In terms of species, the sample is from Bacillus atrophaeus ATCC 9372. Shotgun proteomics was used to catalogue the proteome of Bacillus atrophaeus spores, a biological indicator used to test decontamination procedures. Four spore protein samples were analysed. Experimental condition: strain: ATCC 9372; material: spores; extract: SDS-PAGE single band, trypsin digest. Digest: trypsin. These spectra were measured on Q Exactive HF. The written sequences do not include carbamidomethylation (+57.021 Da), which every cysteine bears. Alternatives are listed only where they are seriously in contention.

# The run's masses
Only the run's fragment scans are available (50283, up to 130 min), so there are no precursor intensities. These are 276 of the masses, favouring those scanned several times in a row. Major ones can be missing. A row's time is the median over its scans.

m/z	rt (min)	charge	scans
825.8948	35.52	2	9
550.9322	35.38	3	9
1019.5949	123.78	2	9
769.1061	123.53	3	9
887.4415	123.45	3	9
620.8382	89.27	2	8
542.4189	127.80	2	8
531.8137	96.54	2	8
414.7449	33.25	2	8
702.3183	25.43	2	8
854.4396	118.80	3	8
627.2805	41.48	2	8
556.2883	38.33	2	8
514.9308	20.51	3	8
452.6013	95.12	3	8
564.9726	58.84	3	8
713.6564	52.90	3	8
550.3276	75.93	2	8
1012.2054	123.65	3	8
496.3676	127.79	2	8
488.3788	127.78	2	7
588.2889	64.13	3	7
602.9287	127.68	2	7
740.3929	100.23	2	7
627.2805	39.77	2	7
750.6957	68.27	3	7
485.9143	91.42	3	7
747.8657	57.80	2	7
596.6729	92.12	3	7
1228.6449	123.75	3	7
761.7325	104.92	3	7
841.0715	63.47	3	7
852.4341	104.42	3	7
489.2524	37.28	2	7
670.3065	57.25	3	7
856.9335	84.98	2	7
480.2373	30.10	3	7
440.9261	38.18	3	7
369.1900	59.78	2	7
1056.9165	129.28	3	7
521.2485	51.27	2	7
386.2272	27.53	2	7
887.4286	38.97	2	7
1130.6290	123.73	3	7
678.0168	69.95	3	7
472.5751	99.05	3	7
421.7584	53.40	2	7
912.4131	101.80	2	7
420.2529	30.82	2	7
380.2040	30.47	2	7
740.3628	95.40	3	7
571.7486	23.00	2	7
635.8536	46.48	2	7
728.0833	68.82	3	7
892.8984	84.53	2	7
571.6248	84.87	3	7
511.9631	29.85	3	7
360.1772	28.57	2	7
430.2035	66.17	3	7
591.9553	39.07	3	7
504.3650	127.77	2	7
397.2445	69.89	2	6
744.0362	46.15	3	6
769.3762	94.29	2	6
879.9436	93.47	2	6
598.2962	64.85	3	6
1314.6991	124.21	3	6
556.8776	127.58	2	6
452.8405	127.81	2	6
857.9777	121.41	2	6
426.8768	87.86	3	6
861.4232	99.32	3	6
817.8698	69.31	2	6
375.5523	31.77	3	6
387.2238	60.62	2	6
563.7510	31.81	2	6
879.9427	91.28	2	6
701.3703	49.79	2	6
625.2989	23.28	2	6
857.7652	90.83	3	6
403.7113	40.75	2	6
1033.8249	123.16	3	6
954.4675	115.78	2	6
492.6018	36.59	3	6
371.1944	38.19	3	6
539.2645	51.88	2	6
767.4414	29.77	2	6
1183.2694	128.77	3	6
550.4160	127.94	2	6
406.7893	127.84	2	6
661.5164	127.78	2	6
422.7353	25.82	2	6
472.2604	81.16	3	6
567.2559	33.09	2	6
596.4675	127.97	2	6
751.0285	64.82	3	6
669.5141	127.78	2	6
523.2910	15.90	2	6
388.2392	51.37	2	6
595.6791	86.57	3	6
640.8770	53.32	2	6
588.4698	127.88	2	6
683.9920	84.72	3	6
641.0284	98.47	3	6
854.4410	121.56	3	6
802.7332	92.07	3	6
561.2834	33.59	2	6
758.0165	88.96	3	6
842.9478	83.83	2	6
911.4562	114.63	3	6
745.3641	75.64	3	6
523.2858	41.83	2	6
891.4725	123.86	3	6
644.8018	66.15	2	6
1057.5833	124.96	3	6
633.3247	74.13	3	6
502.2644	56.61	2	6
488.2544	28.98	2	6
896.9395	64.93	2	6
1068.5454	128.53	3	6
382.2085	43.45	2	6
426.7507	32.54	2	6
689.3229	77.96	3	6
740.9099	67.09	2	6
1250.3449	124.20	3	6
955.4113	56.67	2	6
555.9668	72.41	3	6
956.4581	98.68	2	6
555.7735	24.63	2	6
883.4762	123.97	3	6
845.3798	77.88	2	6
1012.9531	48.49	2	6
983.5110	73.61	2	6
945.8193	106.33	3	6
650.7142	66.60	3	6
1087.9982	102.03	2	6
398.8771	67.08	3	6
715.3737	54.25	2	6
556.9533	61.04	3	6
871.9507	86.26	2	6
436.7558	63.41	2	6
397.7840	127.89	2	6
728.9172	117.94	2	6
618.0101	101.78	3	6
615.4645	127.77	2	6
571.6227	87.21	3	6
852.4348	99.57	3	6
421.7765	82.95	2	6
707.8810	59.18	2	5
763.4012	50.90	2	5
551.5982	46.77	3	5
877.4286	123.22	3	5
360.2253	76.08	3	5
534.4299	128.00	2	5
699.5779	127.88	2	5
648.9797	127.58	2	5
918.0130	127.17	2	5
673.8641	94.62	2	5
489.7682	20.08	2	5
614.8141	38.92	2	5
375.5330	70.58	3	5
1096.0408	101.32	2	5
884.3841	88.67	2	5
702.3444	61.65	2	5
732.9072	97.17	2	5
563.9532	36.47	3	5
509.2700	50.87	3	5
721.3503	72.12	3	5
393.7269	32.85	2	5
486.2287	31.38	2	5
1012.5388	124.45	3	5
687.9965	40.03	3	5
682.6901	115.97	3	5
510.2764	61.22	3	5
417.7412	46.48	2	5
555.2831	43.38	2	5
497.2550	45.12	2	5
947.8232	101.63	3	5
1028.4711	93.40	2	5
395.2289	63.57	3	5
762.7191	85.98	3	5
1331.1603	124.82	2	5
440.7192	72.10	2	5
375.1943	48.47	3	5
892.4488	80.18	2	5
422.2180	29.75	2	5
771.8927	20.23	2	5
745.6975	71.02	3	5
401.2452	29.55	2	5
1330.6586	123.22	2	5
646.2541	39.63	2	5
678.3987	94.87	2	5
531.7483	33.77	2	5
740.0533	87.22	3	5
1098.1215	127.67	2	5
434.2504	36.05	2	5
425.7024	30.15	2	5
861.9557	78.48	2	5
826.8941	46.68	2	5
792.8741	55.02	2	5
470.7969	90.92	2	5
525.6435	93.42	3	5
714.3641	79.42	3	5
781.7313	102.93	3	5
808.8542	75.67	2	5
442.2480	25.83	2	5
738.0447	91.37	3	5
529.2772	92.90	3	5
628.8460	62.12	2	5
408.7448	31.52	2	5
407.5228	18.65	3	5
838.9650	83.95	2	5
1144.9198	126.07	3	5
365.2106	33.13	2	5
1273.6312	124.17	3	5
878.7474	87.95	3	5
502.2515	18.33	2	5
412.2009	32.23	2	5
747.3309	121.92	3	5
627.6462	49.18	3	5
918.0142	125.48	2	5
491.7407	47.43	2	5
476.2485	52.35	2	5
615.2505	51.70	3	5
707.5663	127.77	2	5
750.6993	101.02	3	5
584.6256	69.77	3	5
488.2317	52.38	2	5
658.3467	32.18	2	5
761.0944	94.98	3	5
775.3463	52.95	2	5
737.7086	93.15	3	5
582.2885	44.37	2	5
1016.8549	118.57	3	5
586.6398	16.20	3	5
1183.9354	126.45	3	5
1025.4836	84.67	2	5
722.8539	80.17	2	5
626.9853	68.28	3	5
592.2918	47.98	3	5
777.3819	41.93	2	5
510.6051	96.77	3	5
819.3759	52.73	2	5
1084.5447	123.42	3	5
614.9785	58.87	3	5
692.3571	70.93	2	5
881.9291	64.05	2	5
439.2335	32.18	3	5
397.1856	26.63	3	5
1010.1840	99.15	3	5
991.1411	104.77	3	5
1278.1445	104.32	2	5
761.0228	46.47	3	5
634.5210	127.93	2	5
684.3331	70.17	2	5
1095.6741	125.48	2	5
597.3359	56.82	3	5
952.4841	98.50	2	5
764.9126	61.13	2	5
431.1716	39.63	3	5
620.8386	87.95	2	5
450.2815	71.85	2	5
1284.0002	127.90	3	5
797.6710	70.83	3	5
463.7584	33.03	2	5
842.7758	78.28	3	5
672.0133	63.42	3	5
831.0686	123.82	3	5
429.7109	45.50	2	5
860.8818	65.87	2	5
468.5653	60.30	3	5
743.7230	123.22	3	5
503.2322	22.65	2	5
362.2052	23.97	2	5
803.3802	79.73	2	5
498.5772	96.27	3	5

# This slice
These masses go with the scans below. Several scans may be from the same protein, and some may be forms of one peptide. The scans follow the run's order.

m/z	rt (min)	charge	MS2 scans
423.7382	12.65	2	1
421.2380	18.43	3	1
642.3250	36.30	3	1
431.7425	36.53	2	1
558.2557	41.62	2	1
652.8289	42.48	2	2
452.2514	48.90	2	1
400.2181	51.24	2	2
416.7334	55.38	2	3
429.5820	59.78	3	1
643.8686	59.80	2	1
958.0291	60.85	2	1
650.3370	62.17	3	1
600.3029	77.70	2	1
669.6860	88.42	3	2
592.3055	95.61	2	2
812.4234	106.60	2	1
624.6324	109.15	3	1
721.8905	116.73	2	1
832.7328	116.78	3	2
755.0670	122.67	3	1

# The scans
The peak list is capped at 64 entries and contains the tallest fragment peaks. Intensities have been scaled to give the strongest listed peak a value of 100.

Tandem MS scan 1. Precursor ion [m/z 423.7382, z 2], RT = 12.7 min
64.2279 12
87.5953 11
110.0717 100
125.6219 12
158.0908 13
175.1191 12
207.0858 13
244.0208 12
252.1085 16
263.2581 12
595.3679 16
Candidate: HNGLIHR - good
Protein: Nucleoside triphosphate/diphosphate phosphatase (BATR1942_01915, A0ABN3ZB24)
Matched peaks:
64.2279 12 none
87.5953 11 none
110.0717 100 imm H
125.6219 12 none
158.0908 13 y_1-NH3
175.1191 12 y_1
207.0858 13 none
244.0208 12 none
252.1085 16 b_2
263.2581 12 none
595.3679 16 y_5

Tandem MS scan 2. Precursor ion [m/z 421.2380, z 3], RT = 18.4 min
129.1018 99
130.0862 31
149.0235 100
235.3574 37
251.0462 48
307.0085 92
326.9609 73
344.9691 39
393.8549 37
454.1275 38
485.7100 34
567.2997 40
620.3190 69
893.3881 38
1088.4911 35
Candidate: KAESLIEKESK - tentative
Protein: Hydrolase (BATR1942_04540, A0ABM5LW32), if the peptide is right
Matched peaks:
129.1018 99 y_1-H2O
130.0862 31 y_1-NH3
149.0235 100 none
235.3574 37 none
251.0462 48 none
307.0085 92 none
326.9609 73 none
344.9691 39 none
393.8549 37 none
454.1275 38 none
485.7100 34 none
567.2997 40 y_10++
620.3190 69 y_5
893.3881 38 none
1088.4911 35 none

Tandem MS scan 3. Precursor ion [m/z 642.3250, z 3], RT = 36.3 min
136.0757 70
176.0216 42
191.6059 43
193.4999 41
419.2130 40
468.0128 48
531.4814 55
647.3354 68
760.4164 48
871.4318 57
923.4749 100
Candidate: KGGHIYNTMYIADKEGK - good
Protein: Hydrolase (BATR1942_04540, A0ABM5LW32)
Matched peaks:
136.0757 70 imm Y
176.0216 42 none
191.6059 43 none
193.4999 41 none
419.2130 40 none
468.0128 48 none
531.4814 55 none
647.3354 68 y_6
760.4164 48 y_7
871.4318 57 b_8
923.4749 100 y_8

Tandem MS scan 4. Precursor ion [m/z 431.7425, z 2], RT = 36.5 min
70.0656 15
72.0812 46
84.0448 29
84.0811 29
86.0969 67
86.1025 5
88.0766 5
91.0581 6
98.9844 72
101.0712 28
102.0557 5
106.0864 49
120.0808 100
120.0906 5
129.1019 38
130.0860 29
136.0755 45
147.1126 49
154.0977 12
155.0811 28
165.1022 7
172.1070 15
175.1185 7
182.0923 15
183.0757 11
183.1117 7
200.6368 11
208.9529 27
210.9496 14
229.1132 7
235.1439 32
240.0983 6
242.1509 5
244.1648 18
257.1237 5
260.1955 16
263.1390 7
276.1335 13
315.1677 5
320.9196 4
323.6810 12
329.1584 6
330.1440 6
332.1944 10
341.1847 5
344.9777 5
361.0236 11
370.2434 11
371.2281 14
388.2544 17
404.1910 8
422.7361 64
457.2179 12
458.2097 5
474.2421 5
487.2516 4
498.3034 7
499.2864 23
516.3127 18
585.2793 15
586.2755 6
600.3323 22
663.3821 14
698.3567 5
Candidate: QAFQQLK - firm
Protein: Phosphate acyltransferase (plsX, A0ABM5LW59)
Matched peaks:
70.0656 15 none
72.0812 46 none
84.0448 29 imm Q-NH3
84.0811 29 imm K-NH3
86.0969 67 imm L/I
86.1025 5 none
88.0766 5 none
91.0581 6 none
98.9844 72 none
101.0712 28 a_1
102.0557 5 none
106.0864 49 none
120.0808 100 imm F
120.0906 5 none
129.1019 38 y_1-H2O
130.0860 29 y_1-NH3
136.0755 45 none
147.1126 49 y_1
154.0977 12 none
155.0811 28 none
165.1022 7 none
172.1070 15 a_2
175.1185 7 none
182.0923 15 b_2-H2O
183.0757 11 b_2-NH3
183.1117 7 none
200.6368 11 none
208.9529 27 none
210.9496 14 none
229.1132 7 none
235.1439 32 none
240.0983 6 none
242.1509 5 QL internal
244.1648 18 none
257.1237 5 QQ internal
260.1955 16 y_2
263.1390 7 none
276.1335 13 FQ internal
315.1677 5 none
320.9196 4 none
323.6810 12 y_5-NH3++
329.1584 6 b_3-H2O
330.1440 6 b_3-NH3
332.1944 10 y_5++
341.1847 5 none
344.9777 5 none
361.0236 11 none
370.2434 11 y_3-H2O
371.2281 14 y_3-NH3
388.2544 17 y_3
404.1910 8 FQQ internal
422.7361 64 precursor-H2O++
457.2179 12 b_4-H2O
458.2097 5 none
474.2421 5 none
487.2516 4 none
498.3034 7 y_4-H2O
499.2864 23 y_4-NH3
516.3127 18 y_4
585.2793 15 b_5-H2O
586.2755 6 none
600.3323 22 none
663.3821 14 y_5
698.3567 5 b_6-H2O

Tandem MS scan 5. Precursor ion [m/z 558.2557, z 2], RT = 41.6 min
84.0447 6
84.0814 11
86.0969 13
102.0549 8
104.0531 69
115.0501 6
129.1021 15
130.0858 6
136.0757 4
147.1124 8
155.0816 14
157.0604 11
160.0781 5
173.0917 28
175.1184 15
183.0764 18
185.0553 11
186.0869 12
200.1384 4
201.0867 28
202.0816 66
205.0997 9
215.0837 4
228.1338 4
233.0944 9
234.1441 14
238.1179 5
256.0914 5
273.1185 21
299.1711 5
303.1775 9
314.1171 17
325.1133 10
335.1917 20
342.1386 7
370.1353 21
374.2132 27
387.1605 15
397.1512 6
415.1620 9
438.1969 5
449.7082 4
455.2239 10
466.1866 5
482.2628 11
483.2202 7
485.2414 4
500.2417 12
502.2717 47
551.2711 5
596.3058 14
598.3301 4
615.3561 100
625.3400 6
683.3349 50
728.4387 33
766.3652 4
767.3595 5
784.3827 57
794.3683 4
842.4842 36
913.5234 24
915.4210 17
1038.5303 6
Candidate: EAMTSNFTSK - firm
Protein: Phosphate acyltransferase (plsX, A0ABM5LW59)
Matched peaks:
84.0447 6 imm E-H2O
84.0814 11 imm K-NH3
86.0969 13 none
102.0549 8 a_1
104.0531 69 imm M
115.0501 6 none
129.1021 15 y_1-H2O
130.0858 6 y_1-NH3
136.0757 4 none
147.1124 8 y_1
155.0816 14 none
157.0604 11 none
160.0781 5 none
173.0917 28 a_2
175.1184 15 none
183.0764 18 b_2-H2O
185.0553 11 none
186.0869 12 none
200.1384 4 none
201.0867 28 b_2
202.0816 66 none
205.0997 9 none
215.0837 4 none
228.1338 4 none
233.0944 9 none
234.1441 14 y_2
238.1179 5 none
256.0914 5 none
273.1185 21 none
299.1711 5 none
303.1775 9 none
314.1171 17 b_3-H2O
325.1133 10 none
335.1917 20 y_3
342.1386 7 none
370.1353 21 none
374.2132 27 none
387.1605 15 none
397.1512 6 none
415.1620 9 b_4-H2O
438.1969 5 none
449.7082 4 none
455.2239 10 none
466.1866 5 none
482.2628 11 y_4
483.2202 7 none
485.2414 4 none
500.2417 12 none
502.2717 47 none
551.2711 5 none
596.3058 14 y_5
598.3301 4 none
615.3561 100 none
625.3400 6 none
683.3349 50 y_6
728.4387 33 none
766.3652 4 y_7-H2O
767.3595 5 y_7-NH3
784.3827 57 y_7
794.3683 4 none
842.4842 36 none
913.5234 24 none
915.4210 17 y_8
1038.5303 6 none
Probably mixed in: SNANILQAQR/2 at m/z 557.80, with y_1 at 175.1184, b_2 at 202.0816, b_3 at 273.1185, y_2 at 303.1775, y_3 at 374.2132, b_4 at 387.1605, b_5 at 500.2417, y_4 at 502.2717, y_5 at 615.3561, y_6 at 728.4387, y_7 at 842.4842, y_8 at 913.5234

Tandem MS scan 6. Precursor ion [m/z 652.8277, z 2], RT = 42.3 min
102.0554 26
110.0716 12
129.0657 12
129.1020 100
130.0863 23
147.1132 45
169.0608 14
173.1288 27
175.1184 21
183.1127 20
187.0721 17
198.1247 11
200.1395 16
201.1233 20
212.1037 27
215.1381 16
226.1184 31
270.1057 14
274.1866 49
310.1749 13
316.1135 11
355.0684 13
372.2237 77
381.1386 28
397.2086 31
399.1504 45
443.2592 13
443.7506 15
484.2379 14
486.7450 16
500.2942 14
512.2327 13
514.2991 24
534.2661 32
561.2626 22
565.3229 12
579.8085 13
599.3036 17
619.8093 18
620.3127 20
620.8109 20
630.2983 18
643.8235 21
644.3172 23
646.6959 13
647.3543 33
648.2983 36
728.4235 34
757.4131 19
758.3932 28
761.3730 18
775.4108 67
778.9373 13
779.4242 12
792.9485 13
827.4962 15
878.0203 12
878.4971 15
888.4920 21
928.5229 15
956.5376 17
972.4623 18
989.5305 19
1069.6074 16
Candidate: EGETIQIHSYK - firm
Protein: Nucleoside triphosphate/diphosphate phosphatase (BATR1942_01915, A0ABN3ZB24)
Matched peaks:
102.0554 26 a_1
110.0716 12 imm H
129.0657 12 none
129.1020 100 y_1-H2O
130.0863 23 y_1-NH3
147.1132 45 y_1
169.0608 14 b_2-H2O
173.1288 27 none
175.1184 21 none
183.1127 20 none
187.0721 17 b_2
198.1247 11 none
200.1395 16 none
201.1233 20 none
212.1037 27 none
215.1381 16 none
226.1184 31 none
270.1057 14 none
274.1866 49 none
310.1749 13 y_2
316.1135 11 b_3
355.0684 13 none
372.2237 77 none
381.1386 28 none
397.2086 31 y_3
399.1504 45 b_4-H2O
443.2592 13 none
443.7506 15 none
484.2379 14 none
486.7450 16 none
500.2942 14 none
512.2327 13 b_5-H2O
514.2991 24 none
534.2661 32 y_4
561.2626 22 none
565.3229 12 none
579.8085 13 none
599.3036 17 none
619.8093 18 none
620.3127 20 none
620.8109 20 none
630.2983 18 none
643.8235 21 precursor-H2O++
644.3172 23 precursor-NH3++
646.6959 13 none
647.3543 33 y_5
648.2983 36 none
728.4235 34 none
757.4131 19 none
758.3932 28 y_6-NH3
761.3730 18 none
775.4108 67 y_6
778.9373 13 none
779.4242 12 none
792.9485 13 none
827.4962 15 none
878.0203 12 none
878.4971 15 none
888.4920 21 y_7
928.5229 15 none
956.5376 17 none
972.4623 18 none
989.5305 19 y_8
1069.6074 16 none

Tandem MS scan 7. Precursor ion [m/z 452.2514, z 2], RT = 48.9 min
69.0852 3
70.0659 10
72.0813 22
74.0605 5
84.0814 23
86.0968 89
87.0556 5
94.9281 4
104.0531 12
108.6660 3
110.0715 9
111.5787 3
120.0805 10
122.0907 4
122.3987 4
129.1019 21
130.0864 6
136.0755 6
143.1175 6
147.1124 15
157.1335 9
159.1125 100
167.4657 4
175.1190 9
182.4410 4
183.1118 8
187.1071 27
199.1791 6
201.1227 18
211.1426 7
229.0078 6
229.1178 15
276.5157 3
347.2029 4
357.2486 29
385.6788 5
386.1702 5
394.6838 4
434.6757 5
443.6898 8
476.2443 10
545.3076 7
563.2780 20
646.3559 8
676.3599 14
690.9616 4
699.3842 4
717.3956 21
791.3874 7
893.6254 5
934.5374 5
Candidate: SVATGMPLK - firm
Protein: Tyrosine--tRNA ligase (tyrS, A0ABM5M2F1)
Matched peaks:
69.0852 3 none
70.0659 10 imm P
72.0813 22 imm V
74.0605 5 imm T
84.0814 23 imm K-NH3
86.0968 89 imm L/I
87.0556 5 none
94.9281 4 none
104.0531 12 imm M
108.6660 3 none
110.0715 9 none
111.5787 3 none
120.0805 10 none
122.0907 4 none
122.3987 4 none
129.1019 21 y_1-H2O
130.0864 6 y_1-NH3
136.0755 6 none
143.1175 6 none
147.1124 15 y_1
157.1335 9 none
159.1125 100 a_2
167.4657 4 none
175.1190 9 none
182.4410 4 none
183.1118 8 none
187.1071 27 b_2
199.1791 6 none
201.1227 18 none
211.1426 7 PL internal
229.0078 6 none
229.1178 15 none
276.5157 3 none
347.2029 4 none
357.2486 29 y_3
385.6788 5 none
386.1702 5 none
394.6838 4 none
434.6757 5 none
443.6898 8 none
476.2443 10 none
545.3076 7 y_5
563.2780 20 none
646.3559 8 y_6
676.3599 14 none
690.9616 4 none
699.3842 4 y_7-H2O
717.3956 21 y_7
791.3874 7 none
893.6254 5 none
934.5374 5 none
Probably mixed in: LDLSETAR/2 at m/z 452.74, with y_1 at 175.1190, b_2 at 229.1178, y_3 at 347.2029, y_4 at 476.2443, y_5 at 563.2780, y_6 at 676.3599, y_7 at 791.3874

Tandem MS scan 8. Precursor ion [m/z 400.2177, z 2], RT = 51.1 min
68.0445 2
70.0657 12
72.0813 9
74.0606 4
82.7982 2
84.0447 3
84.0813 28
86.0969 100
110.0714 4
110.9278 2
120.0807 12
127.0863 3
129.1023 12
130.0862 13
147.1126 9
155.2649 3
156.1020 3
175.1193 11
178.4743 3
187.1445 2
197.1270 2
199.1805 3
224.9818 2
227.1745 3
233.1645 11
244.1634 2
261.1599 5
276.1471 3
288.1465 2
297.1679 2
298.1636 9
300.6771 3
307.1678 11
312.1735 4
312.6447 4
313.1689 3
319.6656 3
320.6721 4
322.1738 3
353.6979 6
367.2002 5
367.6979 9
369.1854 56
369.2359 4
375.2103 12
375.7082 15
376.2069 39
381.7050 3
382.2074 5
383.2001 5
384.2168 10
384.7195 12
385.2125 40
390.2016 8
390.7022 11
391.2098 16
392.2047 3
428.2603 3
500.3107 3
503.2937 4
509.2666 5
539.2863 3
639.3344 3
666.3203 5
Candidate: no reliable match

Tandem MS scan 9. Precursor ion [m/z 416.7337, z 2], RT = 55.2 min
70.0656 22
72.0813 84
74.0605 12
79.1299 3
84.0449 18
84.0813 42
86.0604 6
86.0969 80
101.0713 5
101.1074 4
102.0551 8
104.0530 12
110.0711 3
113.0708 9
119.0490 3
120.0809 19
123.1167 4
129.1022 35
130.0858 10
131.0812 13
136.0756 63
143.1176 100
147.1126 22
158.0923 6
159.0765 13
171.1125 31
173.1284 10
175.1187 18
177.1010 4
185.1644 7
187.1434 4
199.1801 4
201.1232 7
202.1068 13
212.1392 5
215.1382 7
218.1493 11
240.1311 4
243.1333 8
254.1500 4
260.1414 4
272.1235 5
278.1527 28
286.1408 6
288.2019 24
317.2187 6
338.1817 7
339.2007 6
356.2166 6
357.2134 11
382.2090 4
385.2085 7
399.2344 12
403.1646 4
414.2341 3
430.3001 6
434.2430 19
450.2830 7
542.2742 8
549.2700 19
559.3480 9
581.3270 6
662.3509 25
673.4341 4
Candidate: AVIDGVMK - firm
Protein: Phosphate acyltransferase (plsX, A0ABM5LW59)
Matched peaks:
70.0656 22 none
72.0813 84 imm V
74.0605 12 none
79.1299 3 none
84.0449 18 none
84.0813 42 imm K-NH3
86.0604 6 none
86.0969 80 imm L/I
101.0713 5 none
101.1074 4 imm K
102.0551 8 none
104.0530 12 imm M
110.0711 3 none
113.0708 9 none
119.0490 3 none
120.0809 19 none
123.1167 4 none
129.1022 35 y_1-H2O
130.0858 10 y_1-NH3
131.0812 13 none
136.0756 63 none
143.1176 100 a_2
147.1126 22 y_1
158.0923 6 none
159.0765 13 none
171.1125 31 b_2
173.1284 10 none
175.1187 18 none
177.1010 4 none
185.1644 7 none
187.1434 4 none
199.1801 4 none
201.1232 7 none
202.1068 13 none
212.1392 5 none
215.1382 7 none
218.1493 11 none
240.1311 4 none
243.1333 8 none
254.1500 4 none
260.1414 4 y_2-H2O
272.1235 5 DGV internal
278.1527 28 y_2
286.1408 6 IDG internal
288.2019 24 none
317.2187 6 none
338.1817 7 none
339.2007 6 none
356.2166 6 none
357.2134 11 none
382.2090 4 none
385.2085 7 VIDG internal
399.2344 12 none
403.1646 4 DGVM internal
414.2341 3 none
430.3001 6 none
434.2430 19 y_4
450.2830 7 none
542.2742 8 none
549.2700 19 y_5
559.3480 9 none
581.3270 6 none
662.3509 25 y_6
673.4341 4 none

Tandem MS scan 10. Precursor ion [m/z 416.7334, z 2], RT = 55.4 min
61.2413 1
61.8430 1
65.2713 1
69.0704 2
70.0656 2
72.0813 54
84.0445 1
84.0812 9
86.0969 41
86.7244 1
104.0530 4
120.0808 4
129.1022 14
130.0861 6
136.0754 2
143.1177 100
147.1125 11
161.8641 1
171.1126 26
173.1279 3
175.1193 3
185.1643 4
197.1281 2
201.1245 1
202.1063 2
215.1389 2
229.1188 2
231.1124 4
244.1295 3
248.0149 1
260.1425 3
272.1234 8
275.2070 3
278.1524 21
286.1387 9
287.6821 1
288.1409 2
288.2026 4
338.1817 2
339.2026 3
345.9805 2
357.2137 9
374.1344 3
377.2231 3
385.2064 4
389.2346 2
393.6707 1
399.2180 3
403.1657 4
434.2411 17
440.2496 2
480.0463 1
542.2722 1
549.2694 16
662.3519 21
The same precursor as scan 9 and at about the same time. Shared peaks include scan 9's b_2, y_1, y_2, y_4, y_5 and y_6.
Candidate: AVIDGVMK - firm
Protein: Phosphate acyltransferase (plsX, A0ABM5LW59)
Matched peaks:
61.2413 1 none
61.8430 1 none
65.2713 1 none
69.0704 2 none
70.0656 2 none
72.0813 54 imm V
84.0445 1 none
84.0812 9 imm K-NH3
86.0969 41 imm L/I
86.7244 1 none
104.0530 4 imm M
120.0808 4 none
129.1022 14 y_1-H2O
130.0861 6 y_1-NH3
136.0754 2 none
143.1177 100 a_2
147.1125 11 y_1
161.8641 1 none
171.1126 26 b_2
173.1279 3 none
175.1193 3 none
185.1643 4 none
197.1281 2 none
201.1245 1 ID-CO internal
202.1063 2 none
215.1389 2 none
229.1188 2 ID internal
231.1124 4 none
244.1295 3 none
248.0149 1 none
260.1425 3 y_2-H2O
272.1234 8 DGV internal
275.2070 3 none
278.1524 21 y_2
286.1387 9 IDG internal
287.6821 1 none
288.1409 2 none
288.2026 4 none
338.1817 2 none
339.2026 3 none
345.9805 2 none
357.2137 9 none
374.1344 3 none
377.2231 3 y_3
385.2064 4 VIDG internal
389.2346 2 none
393.6707 1 none
399.2180 3 b_4
403.1657 4 DGVM internal
434.2411 17 y_4
440.2496 2 none
480.0463 1 none
542.2722 1 none
549.2694 16 y_5
662.3519 21 y_6

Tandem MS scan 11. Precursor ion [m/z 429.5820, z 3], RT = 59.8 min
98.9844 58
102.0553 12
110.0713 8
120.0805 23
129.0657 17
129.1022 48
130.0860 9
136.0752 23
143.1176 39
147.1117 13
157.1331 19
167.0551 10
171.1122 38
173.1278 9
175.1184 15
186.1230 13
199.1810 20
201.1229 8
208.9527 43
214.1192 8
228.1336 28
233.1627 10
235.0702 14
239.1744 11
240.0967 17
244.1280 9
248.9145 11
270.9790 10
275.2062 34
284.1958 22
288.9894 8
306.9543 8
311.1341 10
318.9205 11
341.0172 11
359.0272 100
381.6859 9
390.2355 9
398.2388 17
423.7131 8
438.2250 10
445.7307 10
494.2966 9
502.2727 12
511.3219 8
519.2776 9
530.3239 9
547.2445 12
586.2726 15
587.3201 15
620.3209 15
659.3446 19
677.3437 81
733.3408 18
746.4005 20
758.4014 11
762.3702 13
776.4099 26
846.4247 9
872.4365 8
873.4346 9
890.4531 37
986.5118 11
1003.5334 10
Candidate: IGLLNVGTEDKK - firm
Protein: Phosphate acyltransferase (plsX, A0ABM5LW59)
Matched peaks:
98.9844 58 none
102.0553 12 imm E
110.0713 8 none
120.0805 23 none
129.0657 17 none
129.1022 48 y_1-H2O
130.0860 9 y_1-NH3
136.0752 23 none
143.1176 39 a_2
147.1117 13 y_1
157.1331 19 none
167.0551 10 none
171.1122 38 b_2
173.1278 9 none
175.1184 15 none
186.1230 13 none
199.1810 20 none
201.1229 8 none
208.9527 43 none
214.1192 8 none
228.1336 28 none
233.1627 10 none
235.0702 14 none
239.1744 11 none
240.0967 17 none
244.1280 9 none
248.9145 11 none
270.9790 10 none
275.2062 34 y_2
284.1958 22 b_3
288.9894 8 none
306.9543 8 none
311.1341 10 none
318.9205 11 none
341.0172 11 none
359.0272 100 none
381.6859 9 none
390.2355 9 y_3
398.2388 17 GLLN internal
423.7131 8 none
438.2250 10 none
445.7307 10 y_8++
494.2966 9 b_5-NH3
502.2727 12 y_9++
511.3219 8 b_5
519.2776 9 y_4
530.3239 9 none
547.2445 12 none
586.2726 15 none
587.3201 15 y_11++
620.3209 15 y_5
659.3446 19 none
677.3437 81 y_6
733.3408 18 none
746.4005 20 none
758.4014 11 y_7-H2O
762.3702 13 none
776.4099 26 y_7
846.4247 9 none
872.4365 8 y_8-H2O
873.4346 9 y_8-NH3
890.4531 37 y_8
986.5118 11 y_9-NH3
1003.5334 10 y_9

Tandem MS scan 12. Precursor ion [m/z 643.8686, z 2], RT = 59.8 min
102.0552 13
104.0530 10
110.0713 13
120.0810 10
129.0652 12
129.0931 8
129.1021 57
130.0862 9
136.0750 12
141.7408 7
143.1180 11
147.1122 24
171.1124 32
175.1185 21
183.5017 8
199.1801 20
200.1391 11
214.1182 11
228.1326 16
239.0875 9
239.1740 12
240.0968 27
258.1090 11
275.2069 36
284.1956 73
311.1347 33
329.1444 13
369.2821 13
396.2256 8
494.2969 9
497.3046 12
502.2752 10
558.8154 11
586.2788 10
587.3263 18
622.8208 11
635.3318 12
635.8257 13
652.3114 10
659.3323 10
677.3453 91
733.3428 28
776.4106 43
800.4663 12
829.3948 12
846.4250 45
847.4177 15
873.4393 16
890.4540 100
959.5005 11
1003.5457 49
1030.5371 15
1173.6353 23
Same neutral mass as scan 11, in a different charge state and at about the same time. Recurring here: that scan's y_1, y_2, y_6, y_7, y_8, y_9, y_9++ and y_11++.
Candidate: IGLLNVGTEDKK - firm
Protein: Phosphate acyltransferase (plsX, A0ABM5LW59)
Matched peaks:
102.0552 13 imm E
104.0530 10 none
110.0713 13 none
120.0810 10 none
129.0652 12 none
129.0931 8 none
129.1021 57 y_1-H2O
130.0862 9 y_1-NH3
136.0750 12 none
141.7408 7 none
143.1180 11 a_2
147.1122 24 y_1
171.1124 32 b_2
175.1185 21 none
183.5017 8 none
199.1801 20 none
200.1391 11 LN-CO internal
214.1182 11 NV internal
228.1326 16 LN internal
239.0875 9 none
239.1740 12 none
240.0968 27 none
258.1090 11 none
275.2069 36 y_2
284.1956 73 b_3
311.1347 33 none
329.1444 13 none
369.2821 13 none
396.2256 8 none
494.2969 9 b_5-NH3
497.3046 12 none
502.2752 10 y_9++
558.8154 11 y_10++
586.2788 10 none
587.3263 18 y_11++
622.8208 11 none
635.3318 12 none
635.8257 13 none
652.3114 10 none
659.3323 10 y_6-H2O
677.3453 91 y_6
733.3428 28 none
776.4106 43 y_7
800.4663 12 none
829.3948 12 none
846.4250 45 none
847.4177 15 none
873.4393 16 none
890.4540 100 y_8
959.5005 11 none
1003.5457 49 y_9
1030.5371 15 none
1173.6353 23 y_11

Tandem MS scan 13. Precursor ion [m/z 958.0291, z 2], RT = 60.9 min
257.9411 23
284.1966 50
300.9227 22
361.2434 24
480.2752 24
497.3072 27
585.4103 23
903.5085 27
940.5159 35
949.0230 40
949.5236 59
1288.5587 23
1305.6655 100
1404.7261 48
Compared with scan 11, the neutral mass is about 628.32 Da heavier. Recurring here: that scan's b_3. Moved by the same mass: scan 11's y_6 to 1305.6655 (y_12 here), y_7 to 1404.7261 (y_13 here).
Candidate: IGLLNVGTEDKKGNDLTK - good
Protein: Phosphate acyltransferase (plsX, A0ABM5LW59)
Matched peaks:
257.9411 23 none
284.1966 50 b_3
300.9227 22 none
361.2434 24 y_3
480.2752 24 none
497.3072 27 none
585.4103 23 none
903.5085 27 none
940.5159 35 none
949.0230 40 precursor-H2O++
949.5236 59 precursor-NH3++
1288.5587 23 none
1305.6655 100 y_12
1404.7261 48 y_13

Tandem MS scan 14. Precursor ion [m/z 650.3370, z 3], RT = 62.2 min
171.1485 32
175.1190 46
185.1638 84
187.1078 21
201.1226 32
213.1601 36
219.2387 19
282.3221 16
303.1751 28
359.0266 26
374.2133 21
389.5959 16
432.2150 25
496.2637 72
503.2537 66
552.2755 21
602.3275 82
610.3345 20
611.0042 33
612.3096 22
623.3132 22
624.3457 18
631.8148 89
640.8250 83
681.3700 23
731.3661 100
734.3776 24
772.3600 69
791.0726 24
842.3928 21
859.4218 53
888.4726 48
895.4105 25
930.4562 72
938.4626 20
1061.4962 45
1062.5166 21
Candidate: KKNSSMVLMAQEVAEQR - firm
Protein: Phosphate acyltransferase (plsX, A0ABM5LW59)
Matched peaks:
171.1485 32 none
175.1190 46 y_1
185.1638 84 none
187.1078 21 none
201.1226 32 none
213.1601 36 none
219.2387 19 none
282.3221 16 none
303.1751 28 y_2
359.0266 26 none
374.2133 21 none
389.5959 16 none
432.2150 25 y_3
496.2637 72 none
503.2537 66 y_4
552.2755 21 none
602.3275 82 y_5
610.3345 20 none
611.0042 33 none
612.3096 22 none
623.3132 22 none
624.3457 18 none
631.8148 89 none
640.8250 83 none
681.3700 23 none
731.3661 100 y_6
734.3776 24 none
772.3600 69 none
791.0726 24 none
842.3928 21 y_7-NH3
859.4218 53 y_7
888.4726 48 none
895.4105 25 none
930.4562 72 y_8
938.4626 20 none
1061.4962 45 y_9
1062.5166 21 none

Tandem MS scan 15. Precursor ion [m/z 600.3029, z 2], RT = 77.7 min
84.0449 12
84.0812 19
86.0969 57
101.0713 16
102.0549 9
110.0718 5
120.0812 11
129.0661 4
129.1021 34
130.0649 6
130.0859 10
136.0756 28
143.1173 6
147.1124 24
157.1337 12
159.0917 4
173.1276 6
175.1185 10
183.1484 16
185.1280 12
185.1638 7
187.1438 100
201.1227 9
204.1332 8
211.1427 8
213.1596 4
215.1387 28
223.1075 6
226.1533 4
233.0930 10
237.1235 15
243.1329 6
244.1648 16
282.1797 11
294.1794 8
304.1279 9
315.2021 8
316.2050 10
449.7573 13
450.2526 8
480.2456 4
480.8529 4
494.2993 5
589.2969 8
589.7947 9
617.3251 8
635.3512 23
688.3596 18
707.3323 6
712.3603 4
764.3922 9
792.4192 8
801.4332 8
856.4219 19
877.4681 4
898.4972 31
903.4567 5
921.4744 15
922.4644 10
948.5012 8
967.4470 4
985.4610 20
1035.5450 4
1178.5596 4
Candidate: TLEGSAM[+15.9949]SIFK - firm
Protein: Phosphate acyltransferase (plsX, A0ABM5LW59)
Matched peaks:
84.0449 12 imm E-H2O
84.0812 19 imm K-NH3
86.0969 57 imm L/I
101.0713 16 none
102.0549 9 imm E
110.0718 5 none
120.0812 11 imm F
129.0661 4 none
129.1021 34 y_1-H2O
130.0649 6 none
130.0859 10 y_1-NH3
136.0756 28 none
143.1173 6 none
147.1124 24 y_1
157.1337 12 none
159.0917 4 none
173.1276 6 none
175.1185 10 none
183.1484 16 none
185.1280 12 none
185.1638 7 none
187.1438 100 a_2
201.1227 9 none
204.1332 8 none
211.1427 8 none
213.1596 4 none
215.1387 28 b_2
223.1075 6 none
226.1533 4 none
233.0930 10 none
237.1235 15 none
243.1329 6 none
244.1648 16 none
282.1797 11 none
294.1794 8 y_2
304.1279 9 none
315.2021 8 none
316.2050 10 none
449.7573 13 none
450.2526 8 none
480.2456 4 none
480.8529 4 none
494.2993 5 y_4
589.2969 8 none
589.7947 9 none
617.3251 8 none
635.3512 23 none
688.3596 18 none
707.3323 6 none
712.3603 4 y_6
764.3922 9 none
792.4192 8 y_8-CH4SO
801.4332 8 none
856.4219 19 y_8
877.4681 4 none
898.4972 31 none
903.4567 5 none
921.4744 15 none
922.4644 10 none
948.5012 8 none
967.4470 4 y_9-H2O
985.4610 20 y_9
1035.5450 4 none
1178.5596 4 none

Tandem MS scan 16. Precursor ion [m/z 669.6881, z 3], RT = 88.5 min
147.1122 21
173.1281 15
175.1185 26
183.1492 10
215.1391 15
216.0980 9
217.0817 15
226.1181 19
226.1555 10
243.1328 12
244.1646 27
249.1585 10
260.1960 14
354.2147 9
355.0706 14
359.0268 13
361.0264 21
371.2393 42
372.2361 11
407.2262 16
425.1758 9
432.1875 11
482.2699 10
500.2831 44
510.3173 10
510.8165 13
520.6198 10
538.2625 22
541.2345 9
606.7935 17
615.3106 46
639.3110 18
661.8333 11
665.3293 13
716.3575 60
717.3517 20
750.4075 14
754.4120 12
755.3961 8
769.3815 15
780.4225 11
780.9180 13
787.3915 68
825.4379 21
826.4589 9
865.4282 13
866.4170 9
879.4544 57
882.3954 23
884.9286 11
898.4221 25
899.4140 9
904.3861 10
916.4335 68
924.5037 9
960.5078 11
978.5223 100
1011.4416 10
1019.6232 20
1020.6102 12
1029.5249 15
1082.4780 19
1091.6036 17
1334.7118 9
Candidate: ITVLHADEVIEATDEPVR - firm
Protein: Phosphate acyltransferase (plsX, A0ABM5LW59)
Matched peaks:
147.1122 21 none
173.1281 15 none
175.1185 26 y_1
183.1492 10 none
215.1391 15 b_2
216.0980 9 none
217.0817 15 TD internal
226.1181 19 none
226.1555 10 none
243.1328 12 IE internal
244.1646 27 none
249.1585 10 none
260.1960 14 none
354.2147 9 y_3-NH3
355.0706 14 none
359.0268 13 none
361.0264 21 none
371.2393 42 y_3
372.2361 11 none
407.2262 16 none
425.1758 9 none
432.1875 11 none
482.2699 10 y_4-H2O
500.2831 44 y_4
510.3173 10 none
510.8165 13 none
520.6198 10 none
538.2625 22 none
541.2345 9 none
606.7935 17 none
615.3106 46 y_5
639.3110 18 none
661.8333 11 none
665.3293 13 none
716.3575 60 y_6
717.3517 20 none
750.4075 14 b_7
754.4120 12 none
755.3961 8 none
769.3815 15 y_7-H2O
780.4225 11 none
780.9180 13 none
787.3915 68 y_7
825.4379 21 none
826.4589 9 none
865.4282 13 none
866.4170 9 none
879.4544 57 b_8
882.3954 23 none
884.9286 11 none
898.4221 25 y_8-H2O
899.4140 9 y_8-NH3
904.3861 10 none
916.4335 68 y_8
924.5037 9 none
960.5078 11 b_9-H2O
978.5223 100 b_9
1011.4416 10 none
1019.6232 20 none
1020.6102 12 none
1029.5249 15 y_9
1082.4780 19 none
1091.6036 17 b_10
1334.7118 9 none
Probably mixed in: HGTEITDQEAVAYALYPK/3 at m/z 669.33, with y_1 at 147.1122, y_2 at 244.1646, y_3 at 407.2262, b_4 at 425.1758, b_5 at 538.2625, b_6 at 639.3110, y_6 at 754.4120, b_8 at 882.3954, b_9 at 1011.4416, b_10 at 1082.4780

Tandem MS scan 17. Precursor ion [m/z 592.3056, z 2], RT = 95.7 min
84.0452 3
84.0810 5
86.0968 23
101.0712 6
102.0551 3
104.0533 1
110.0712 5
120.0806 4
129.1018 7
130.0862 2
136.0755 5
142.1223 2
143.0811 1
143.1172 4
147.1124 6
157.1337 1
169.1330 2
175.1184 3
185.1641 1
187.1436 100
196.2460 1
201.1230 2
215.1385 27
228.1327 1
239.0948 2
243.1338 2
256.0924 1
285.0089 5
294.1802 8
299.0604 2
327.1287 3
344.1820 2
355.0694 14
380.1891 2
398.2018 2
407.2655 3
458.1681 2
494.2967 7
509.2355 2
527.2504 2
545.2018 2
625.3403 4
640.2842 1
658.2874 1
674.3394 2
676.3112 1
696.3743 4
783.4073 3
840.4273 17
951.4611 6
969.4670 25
Against scan 15, the neutral mass is about 15.99 Da lighter. The peaks in common include scan 15's b_2, y_1, y_2 and y_4. Moved by the same mass: that scan's y_6 to 696.3743, y_8 to 840.4273, y_9 to 969.4670.
Candidate: TLEGSAMSIFK - firm
Protein: Phosphate acyltransferase (plsX, A0ABM5LW59)
Matched peaks:
84.0452 3 imm E-H2O
84.0810 5 imm K-NH3
86.0968 23 imm L/I
101.0712 6 none
102.0551 3 imm E
104.0533 1 imm M
110.0712 5 none
120.0806 4 imm F
129.1018 7 y_1-H2O
130.0862 2 y_1-NH3
136.0755 5 none
142.1223 2 none
143.0811 1 none
143.1172 4 none
147.1124 6 y_1
157.1337 1 none
169.1330 2 none
175.1184 3 none
185.1641 1 none
187.1436 100 a_2
196.2460 1 none
201.1230 2 SI internal
215.1385 27 b_2
228.1327 1 none
239.0948 2 none
243.1338 2 LE internal
256.0924 1 none
285.0089 5 none
294.1802 8 y_2
299.0604 2 none
327.1287 3 none
344.1820 2 b_3
355.0694 14 none
380.1891 2 none
398.2018 2 none
407.2655 3 y_3
458.1681 2 none
494.2967 7 y_4
509.2355 2 none
527.2504 2 none
545.2018 2 none
625.3403 4 y_5
640.2842 1 none
658.2874 1 none
674.3394 2 none
676.3112 1 none
696.3743 4 y_6
783.4073 3 y_7
840.4273 17 y_8
951.4611 6 y_9-H2O
969.4670 25 y_9

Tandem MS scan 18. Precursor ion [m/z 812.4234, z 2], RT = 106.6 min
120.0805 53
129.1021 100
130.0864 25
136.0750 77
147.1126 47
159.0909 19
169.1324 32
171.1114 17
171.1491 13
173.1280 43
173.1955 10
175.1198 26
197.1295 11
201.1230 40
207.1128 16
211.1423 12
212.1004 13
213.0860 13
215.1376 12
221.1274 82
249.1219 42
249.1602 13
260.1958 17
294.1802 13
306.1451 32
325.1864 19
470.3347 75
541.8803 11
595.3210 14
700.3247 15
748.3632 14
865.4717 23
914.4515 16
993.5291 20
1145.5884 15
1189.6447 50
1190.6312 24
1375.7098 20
Candidate: TFGEPVQFLNGSLSK - good
Protein: ATP-binding SNF2 helicase or protein kinase (BATR1942_16070, A0ABM5M250)
Matched peaks:
120.0805 53 imm F
129.1021 100 y_1-H2O
130.0864 25 y_1-NH3
136.0750 77 none
147.1126 47 y_1
159.0909 19 none
169.1324 32 none
171.1114 17 none
171.1491 13 none
173.1280 43 none
173.1955 10 none
175.1198 26 none
197.1295 11 none
201.1230 40 none
207.1128 16 none
211.1423 12 none
212.1004 13 none
213.0860 13 none
215.1376 12 none
221.1274 82 a_2
249.1219 42 b_2
249.1602 13 none
260.1958 17 none
294.1802 13 none
306.1451 32 b_3
325.1864 19 PVQ internal
470.3347 75 none
541.8803 11 none
595.3210 14 y_11++
700.3247 15 none
748.3632 14 none
865.4717 23 y_8
914.4515 16 none
993.5291 20 y_9
1145.5884 15 none
1189.6447 50 y_11
1190.6312 24 none
1375.7098 20 y_13

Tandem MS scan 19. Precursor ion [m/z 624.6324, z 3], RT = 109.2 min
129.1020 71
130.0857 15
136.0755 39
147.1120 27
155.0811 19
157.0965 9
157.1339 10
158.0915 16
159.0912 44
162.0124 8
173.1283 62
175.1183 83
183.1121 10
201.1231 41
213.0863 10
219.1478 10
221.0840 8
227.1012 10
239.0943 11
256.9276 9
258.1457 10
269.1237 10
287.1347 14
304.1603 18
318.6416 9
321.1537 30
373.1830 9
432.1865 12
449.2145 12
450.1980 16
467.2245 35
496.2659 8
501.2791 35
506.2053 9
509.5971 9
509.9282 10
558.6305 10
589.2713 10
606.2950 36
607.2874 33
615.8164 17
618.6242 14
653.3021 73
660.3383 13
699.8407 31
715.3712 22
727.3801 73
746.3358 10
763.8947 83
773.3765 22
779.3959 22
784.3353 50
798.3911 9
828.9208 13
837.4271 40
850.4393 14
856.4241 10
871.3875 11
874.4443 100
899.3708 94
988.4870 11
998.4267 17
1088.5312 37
Candidate: KGPFAPEFVDMWYER - firm
Protein: Nucleoside triphosphate/diphosphate phosphatase (BATR1942_01915, A0ABN3ZB24)
Matched peaks:
129.1020 71 none
130.0857 15 none
136.0755 39 imm Y
147.1120 27 none
155.0811 19 GP internal
157.0965 9 none
157.1339 10 none
158.0915 16 y_1-NH3
159.0912 44 imm W
162.0124 8 none
173.1283 62 none
175.1183 83 y_1
183.1121 10 none
201.1231 41 none
213.0863 10 none
219.1478 10 none
221.0840 8 none
227.1012 10 PE internal
239.0943 11 none
256.9276 9 none
258.1457 10 none
269.1237 10 none
287.1347 14 y_2-NH3
304.1603 18 y_2
318.6416 9 y_4-NH3++
321.1537 30 none
373.1830 9 GPFA internal
432.1865 12 none
449.2145 12 y_3-H2O
450.1980 16 none
467.2245 35 y_3
496.2659 8 none
501.2791 35 b_5
506.2053 9 none
509.5971 9 none
509.9282 10 none
558.6305 10 none
589.2713 10 none
606.2950 36 none
607.2874 33 none
615.8164 17 none
618.6242 14 precursor-H2O+++
653.3021 73 y_4
660.3383 13 none
699.8407 31 none
715.3712 22 none
727.3801 73 b_7
746.3358 10 none
763.8947 83 none
773.3765 22 none
779.3959 22 none
784.3353 50 y_5
798.3911 9 none
828.9208 13 none
837.4271 40 none
850.4393 14 none
856.4241 10 b_8-H2O
871.3875 11 none
874.4443 100 b_8
899.3708 94 y_6
988.4870 11 none
998.4267 17 y_7
1088.5312 37 b_10

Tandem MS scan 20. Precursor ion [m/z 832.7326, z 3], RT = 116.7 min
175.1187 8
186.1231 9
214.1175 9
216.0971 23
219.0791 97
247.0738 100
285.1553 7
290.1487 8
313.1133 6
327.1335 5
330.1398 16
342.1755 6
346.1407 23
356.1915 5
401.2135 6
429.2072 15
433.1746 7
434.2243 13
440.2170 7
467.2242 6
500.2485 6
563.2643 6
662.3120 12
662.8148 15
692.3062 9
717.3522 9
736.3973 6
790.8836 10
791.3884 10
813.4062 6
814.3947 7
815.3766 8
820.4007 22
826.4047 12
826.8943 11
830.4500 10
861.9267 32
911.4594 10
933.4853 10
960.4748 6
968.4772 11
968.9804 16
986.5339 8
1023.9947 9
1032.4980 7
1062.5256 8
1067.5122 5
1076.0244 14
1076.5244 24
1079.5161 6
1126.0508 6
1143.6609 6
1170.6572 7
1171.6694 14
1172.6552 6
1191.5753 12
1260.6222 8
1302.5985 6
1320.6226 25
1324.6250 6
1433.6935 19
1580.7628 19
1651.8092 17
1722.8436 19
Candidate: DMVSQNVAAFIEEEIKEEKTDA - firm
Protein: Phosphate acyltransferase (plsX, A0ABM5LW59)
Matched peaks:
175.1187 8 none
186.1231 9 NV-CO internal
214.1175 9 NV internal
216.0971 23 SQ internal
219.0791 97 a_2
247.0738 100 b_2
285.1553 7 NVA internal
290.1487 8 AAF internal
313.1133 6 none
327.1335 5 none
330.1398 16 SQN internal
342.1755 6 QNV internal
346.1407 23 b_3
356.1915 5 NVAA internal
401.2135 6 none
429.2072 15 VSQN internal
433.1746 7 b_4
434.2243 13 y_4
440.2170 7 none
467.2242 6 none
500.2485 6 none
563.2643 6 y_5
662.3120 12 none
662.8148 15 none
692.3062 9 y_6
717.3522 9 y_12++
736.3973 6 none
790.8836 10 y_13++
791.3884 10 y_13++ isotope
813.4062 6 none
814.3947 7 none
815.3766 8 none
820.4007 22 y_7
826.4047 12 y_14++
826.8943 11 none
830.4500 10 none
861.9267 32 y_15++
911.4594 10 y_16++
933.4853 10 y_8
960.4748 6 none
968.4772 11 y_17++
968.9804 16 y_17++ isotope
986.5339 8 none
1023.9947 9 y_18-NH3++
1032.4980 7 y_18++
1062.5256 8 y_9
1067.5122 5 y_19-NH3++
1076.0244 14 y_19++
1076.5244 24 y_19++ isotope
1079.5161 6 none
1126.0508 6 none
1143.6609 6 none
1170.6572 7 none
1171.6694 14 none
1172.6552 6 none
1191.5753 12 y_10
1260.6222 8 none
1302.5985 6 y_11-H2O
1320.6226 25 y_11
1324.6250 6 none
1433.6935 19 y_12
1580.7628 19 y_13
1651.8092 17 y_14
1722.8436 19 y_15

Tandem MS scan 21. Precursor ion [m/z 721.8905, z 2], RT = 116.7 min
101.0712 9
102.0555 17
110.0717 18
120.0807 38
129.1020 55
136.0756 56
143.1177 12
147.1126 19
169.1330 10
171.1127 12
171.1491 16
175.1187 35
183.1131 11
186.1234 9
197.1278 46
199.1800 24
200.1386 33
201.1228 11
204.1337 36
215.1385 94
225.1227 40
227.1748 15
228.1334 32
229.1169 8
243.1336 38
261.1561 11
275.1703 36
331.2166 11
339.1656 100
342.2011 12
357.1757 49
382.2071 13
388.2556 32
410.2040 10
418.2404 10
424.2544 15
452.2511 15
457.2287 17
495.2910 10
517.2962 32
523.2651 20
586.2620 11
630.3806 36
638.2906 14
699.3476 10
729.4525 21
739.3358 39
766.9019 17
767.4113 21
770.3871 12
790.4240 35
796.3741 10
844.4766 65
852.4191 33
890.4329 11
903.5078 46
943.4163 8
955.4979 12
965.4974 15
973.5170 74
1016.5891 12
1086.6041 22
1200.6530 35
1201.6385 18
Candidate: ELNLEDVIELAGK - firm
Protein: Tyrosine--tRNA ligase (tyrS, A0ABM5M2F1)
Matched peaks:
101.0712 9 none
102.0555 17 a_1
110.0717 18 none
120.0807 38 none
129.1020 55 y_1-H2O
136.0756 56 none
143.1177 12 none
147.1126 19 y_1
169.1330 10 none
171.1127 12 none
171.1491 16 none
175.1187 35 none
183.1131 11 none
186.1234 9 y_2-H2O
197.1278 46 none
199.1800 24 none
200.1386 33 LN-CO internal
201.1228 11 none
204.1337 36 y_2
215.1385 94 a_2
225.1227 40 b_2-H2O
227.1748 15 none
228.1334 32 LN internal
229.1169 8 none
243.1336 38 b_2
261.1561 11 none
275.1703 36 y_3
331.2166 11 none
339.1656 100 b_3-H2O
342.2011 12 VIE internal
357.1757 49 b_3
382.2071 13 none
388.2556 32 y_4
410.2040 10 none
418.2404 10 none
424.2544 15 none
452.2511 15 b_4-H2O
457.2287 17 LEDV internal
495.2910 10 none
517.2962 32 y_5
523.2651 20 none
586.2620 11 none
630.3806 36 y_6
638.2906 14 none
699.3476 10 none
729.4525 21 y_7
739.3358 39 none
766.9019 17 none
767.4113 21 none
770.3871 12 none
790.4240 35 none
796.3741 10 b_7-NH3
844.4766 65 y_8
852.4191 33 none
890.4329 11 none
903.5078 46 none
943.4163 8 none
955.4979 12 y_9-H2O
965.4974 15 none
973.5170 74 y_9
1016.5891 12 none
1086.6041 22 y_10
1200.6530 35 y_11
1201.6385 18 none

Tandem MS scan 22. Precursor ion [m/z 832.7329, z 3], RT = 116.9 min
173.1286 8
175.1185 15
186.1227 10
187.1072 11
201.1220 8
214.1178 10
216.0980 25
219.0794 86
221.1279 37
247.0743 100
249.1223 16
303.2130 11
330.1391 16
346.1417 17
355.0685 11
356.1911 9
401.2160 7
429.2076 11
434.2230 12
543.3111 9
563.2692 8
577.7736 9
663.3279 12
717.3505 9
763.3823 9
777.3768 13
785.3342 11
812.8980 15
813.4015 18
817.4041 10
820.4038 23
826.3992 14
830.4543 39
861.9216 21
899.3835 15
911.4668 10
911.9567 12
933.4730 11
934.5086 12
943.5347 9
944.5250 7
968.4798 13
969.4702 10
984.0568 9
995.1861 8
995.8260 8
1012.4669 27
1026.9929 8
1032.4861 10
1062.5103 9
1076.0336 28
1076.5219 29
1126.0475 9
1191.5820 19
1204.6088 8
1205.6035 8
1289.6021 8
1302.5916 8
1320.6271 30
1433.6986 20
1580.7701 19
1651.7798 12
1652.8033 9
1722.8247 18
Same precursor as scan 20 and at about the same time. The peaks in common include that scan's y_13, y_14, y_14++, y_15, y_15++, y_16++, y_17++ and y_19++.
Candidate: DMVSQNVAAFIEEEIKEEKTDA - firm
Protein: Phosphate acyltransferase (plsX, A0ABM5LW59)
Matched peaks:
173.1286 8 none
175.1185 15 none
186.1227 10 NV-CO internal
187.1072 11 VS internal
201.1220 8 none
214.1178 10 NV internal
216.0980 25 SQ internal
219.0794 86 a_2
221.1279 37 none
247.0743 100 b_2
249.1223 16 none
303.2130 11 none
330.1391 16 SQN internal
346.1417 17 b_3
355.0685 11 none
356.1911 9 NVAA internal
401.2160 7 none
429.2076 11 VSQN internal
434.2230 12 y_4
543.3111 9 none
563.2692 8 y_5
577.7736 9 none
663.3279 12 none
717.3505 9 y_12++
763.3823 9 none
777.3768 13 none
785.3342 11 none
812.8980 15 none
813.4015 18 none
817.4041 10 y_14-H2O++
820.4038 23 y_7
826.3992 14 y_14++
830.4543 39 none
861.9216 21 y_15++
899.3835 15 b_9-NH3
911.4668 10 y_16++
911.9567 12 none
933.4730 11 y_8
934.5086 12 none
943.5347 9 none
944.5250 7 none
968.4798 13 y_17++
969.4702 10 none
984.0568 9 none
995.1861 8 none
995.8260 8 none
1012.4669 27 none
1026.9929 8 none
1032.4861 10 none
1062.5103 9 y_9
1076.0336 28 y_19++
1076.5219 29 none
1126.0475 9 none
1191.5820 19 y_10
1204.6088 8 none
1205.6035 8 none
1289.6021 8 none
1302.5916 8 y_11-H2O
1320.6271 30 y_11
1433.6986 20 y_12
1580.7701 19 y_13
1651.7798 12 y_14
1652.8033 9 none
1722.8247 18 y_15

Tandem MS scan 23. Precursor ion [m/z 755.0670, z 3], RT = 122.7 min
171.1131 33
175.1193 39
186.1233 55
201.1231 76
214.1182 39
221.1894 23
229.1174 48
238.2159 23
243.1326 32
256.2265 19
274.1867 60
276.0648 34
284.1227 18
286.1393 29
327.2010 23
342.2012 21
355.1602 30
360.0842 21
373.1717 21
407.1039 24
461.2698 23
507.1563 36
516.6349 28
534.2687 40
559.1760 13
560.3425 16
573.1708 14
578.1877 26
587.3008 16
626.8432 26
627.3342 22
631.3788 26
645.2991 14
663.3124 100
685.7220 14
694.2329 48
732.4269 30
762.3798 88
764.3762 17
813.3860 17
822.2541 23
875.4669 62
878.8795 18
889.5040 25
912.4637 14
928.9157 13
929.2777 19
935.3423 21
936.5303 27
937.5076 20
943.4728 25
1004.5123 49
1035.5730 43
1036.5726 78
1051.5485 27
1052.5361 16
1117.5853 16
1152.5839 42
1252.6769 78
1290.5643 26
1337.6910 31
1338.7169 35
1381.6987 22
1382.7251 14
Candidate: DILEGVADVVVTDGFTGNVTLK as its M+1 isotope - good
Protein: Phosphate acyltransferase (plsX, A0ABM5LW59)
Matched peaks:
171.1131 33 none
175.1193 39 none
186.1233 55 none
201.1231 76 a_2
214.1182 39 none
221.1894 23 none
229.1174 48 b_2
238.2159 23 none
243.1326 32 none
256.2265 19 none
274.1867 60 none
276.0648 34 none
284.1227 18 none
286.1393 29 none
327.2010 23 none
342.2012 21 b_3
355.1602 30 none
360.0842 21 none
373.1717 21 none
407.1039 24 none
461.2698 23 none
507.1563 36 none
516.6349 28 none
534.2687 40 none
559.1760 13 none
560.3425 16 none
573.1708 14 none
578.1877 26 none
587.3008 16 none
626.8432 26 none
627.3342 22 b_6
631.3788 26 y_6
645.2991 14 none
663.3124 100 none
685.7220 14 none
694.2329 48 none
732.4269 30 y_7
762.3798 88 none
764.3762 17 none
813.3860 17 b_8
822.2541 23 none
875.4669 62 none
878.8795 18 none
889.5040 25 none
912.4637 14 b_9
928.9157 13 none
929.2777 19 none
935.3423 21 none
936.5303 27 y_9
937.5076 20 none
943.4728 25 none
1004.5123 49 none
1035.5730 43 none
1036.5726 78 none
1051.5485 27 y_10
1052.5361 16 none
1117.5853 16 none
1152.5839 42 y_11
1252.6769 78 none
1290.5643 26 none
1337.6910 31 none
1338.7169 35 none
1381.6987 22 none
1382.7251 14 none

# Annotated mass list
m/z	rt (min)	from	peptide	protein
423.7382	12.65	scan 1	HNGLIHR	Nucleoside triphosphate/diphosphate phosphatase (A0ABN3ZB24)
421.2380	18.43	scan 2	KAESLIEKESK (uncertain)	Hydrolase (A0ABM5LW32), if the peptide is right
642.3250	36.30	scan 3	KGGHIYNTMYIADKEGK	Hydrolase (A0ABM5LW32)
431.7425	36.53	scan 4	QAFQQLK	plsX
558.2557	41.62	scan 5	EAMTSNFTSK	plsX
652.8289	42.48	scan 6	EGETIQIHSYK	Nucleoside triphosphate/diphosphate phosphatase (A0ABN3ZB24)
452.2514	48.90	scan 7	SVATGMPLK	tyrS
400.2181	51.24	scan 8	unlabelled	-
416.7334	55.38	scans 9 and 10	AVIDGVMK	plsX
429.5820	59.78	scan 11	IGLLNVGTEDKK	plsX
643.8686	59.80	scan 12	IGLLNVGTEDKK	plsX
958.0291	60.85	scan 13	IGLLNVGTEDKKGNDLTK	plsX
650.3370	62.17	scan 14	KKNSSMVLMAQEVAEQR	plsX
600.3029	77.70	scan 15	TLEGSAM[+15.9949]SIFK	plsX
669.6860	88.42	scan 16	ITVLHADEVIEATDEPVR	plsX
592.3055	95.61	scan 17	TLEGSAMSIFK	plsX
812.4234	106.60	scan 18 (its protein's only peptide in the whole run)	TFGEPVQFLNGSLSK	ATP-binding SNF2 helicase or protein kinase (A0ABM5M250) (rests on one peptide)
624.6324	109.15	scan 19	KGPFAPEFVDMWYER	Nucleoside triphosphate/diphosphate phosphatase (A0ABN3ZB24)
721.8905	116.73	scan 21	ELNLEDVIELAGK	tyrS
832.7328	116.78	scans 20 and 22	DMVSQNVAAFIEEEIKEEKTDA	plsX
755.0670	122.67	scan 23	DILEGVADVVVTDGFTGNVTLK as its M+1 isotope	plsX

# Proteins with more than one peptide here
- Scans 1, 6 and 19: 3 peptides of Nucleoside triphosphate/diphosphate phosphatase (BATR1942_01915, A0ABN3ZB24). These scans cover residues 6-23 and 156-170 of its 176 residues.
- Scans 4, 5, 9, 10, 11, 12, 13, 14, 15, 16, 17, 20, 22 and 23: 10 peptides of Phosphate acyltransferase (plsX, A0ABM5LW59). These scans cover residues 16-23, 53-70, 75-91, 173-197, 211-243, 247-256 and 311-332 of its 332 residues.
- Scans 7 and 21: 2 peptides of Tyrosine--tRNA ligase (tyrS, A0ABM5M2F1). These scans cover residues 41-49 and 142-154 of its 414 residues.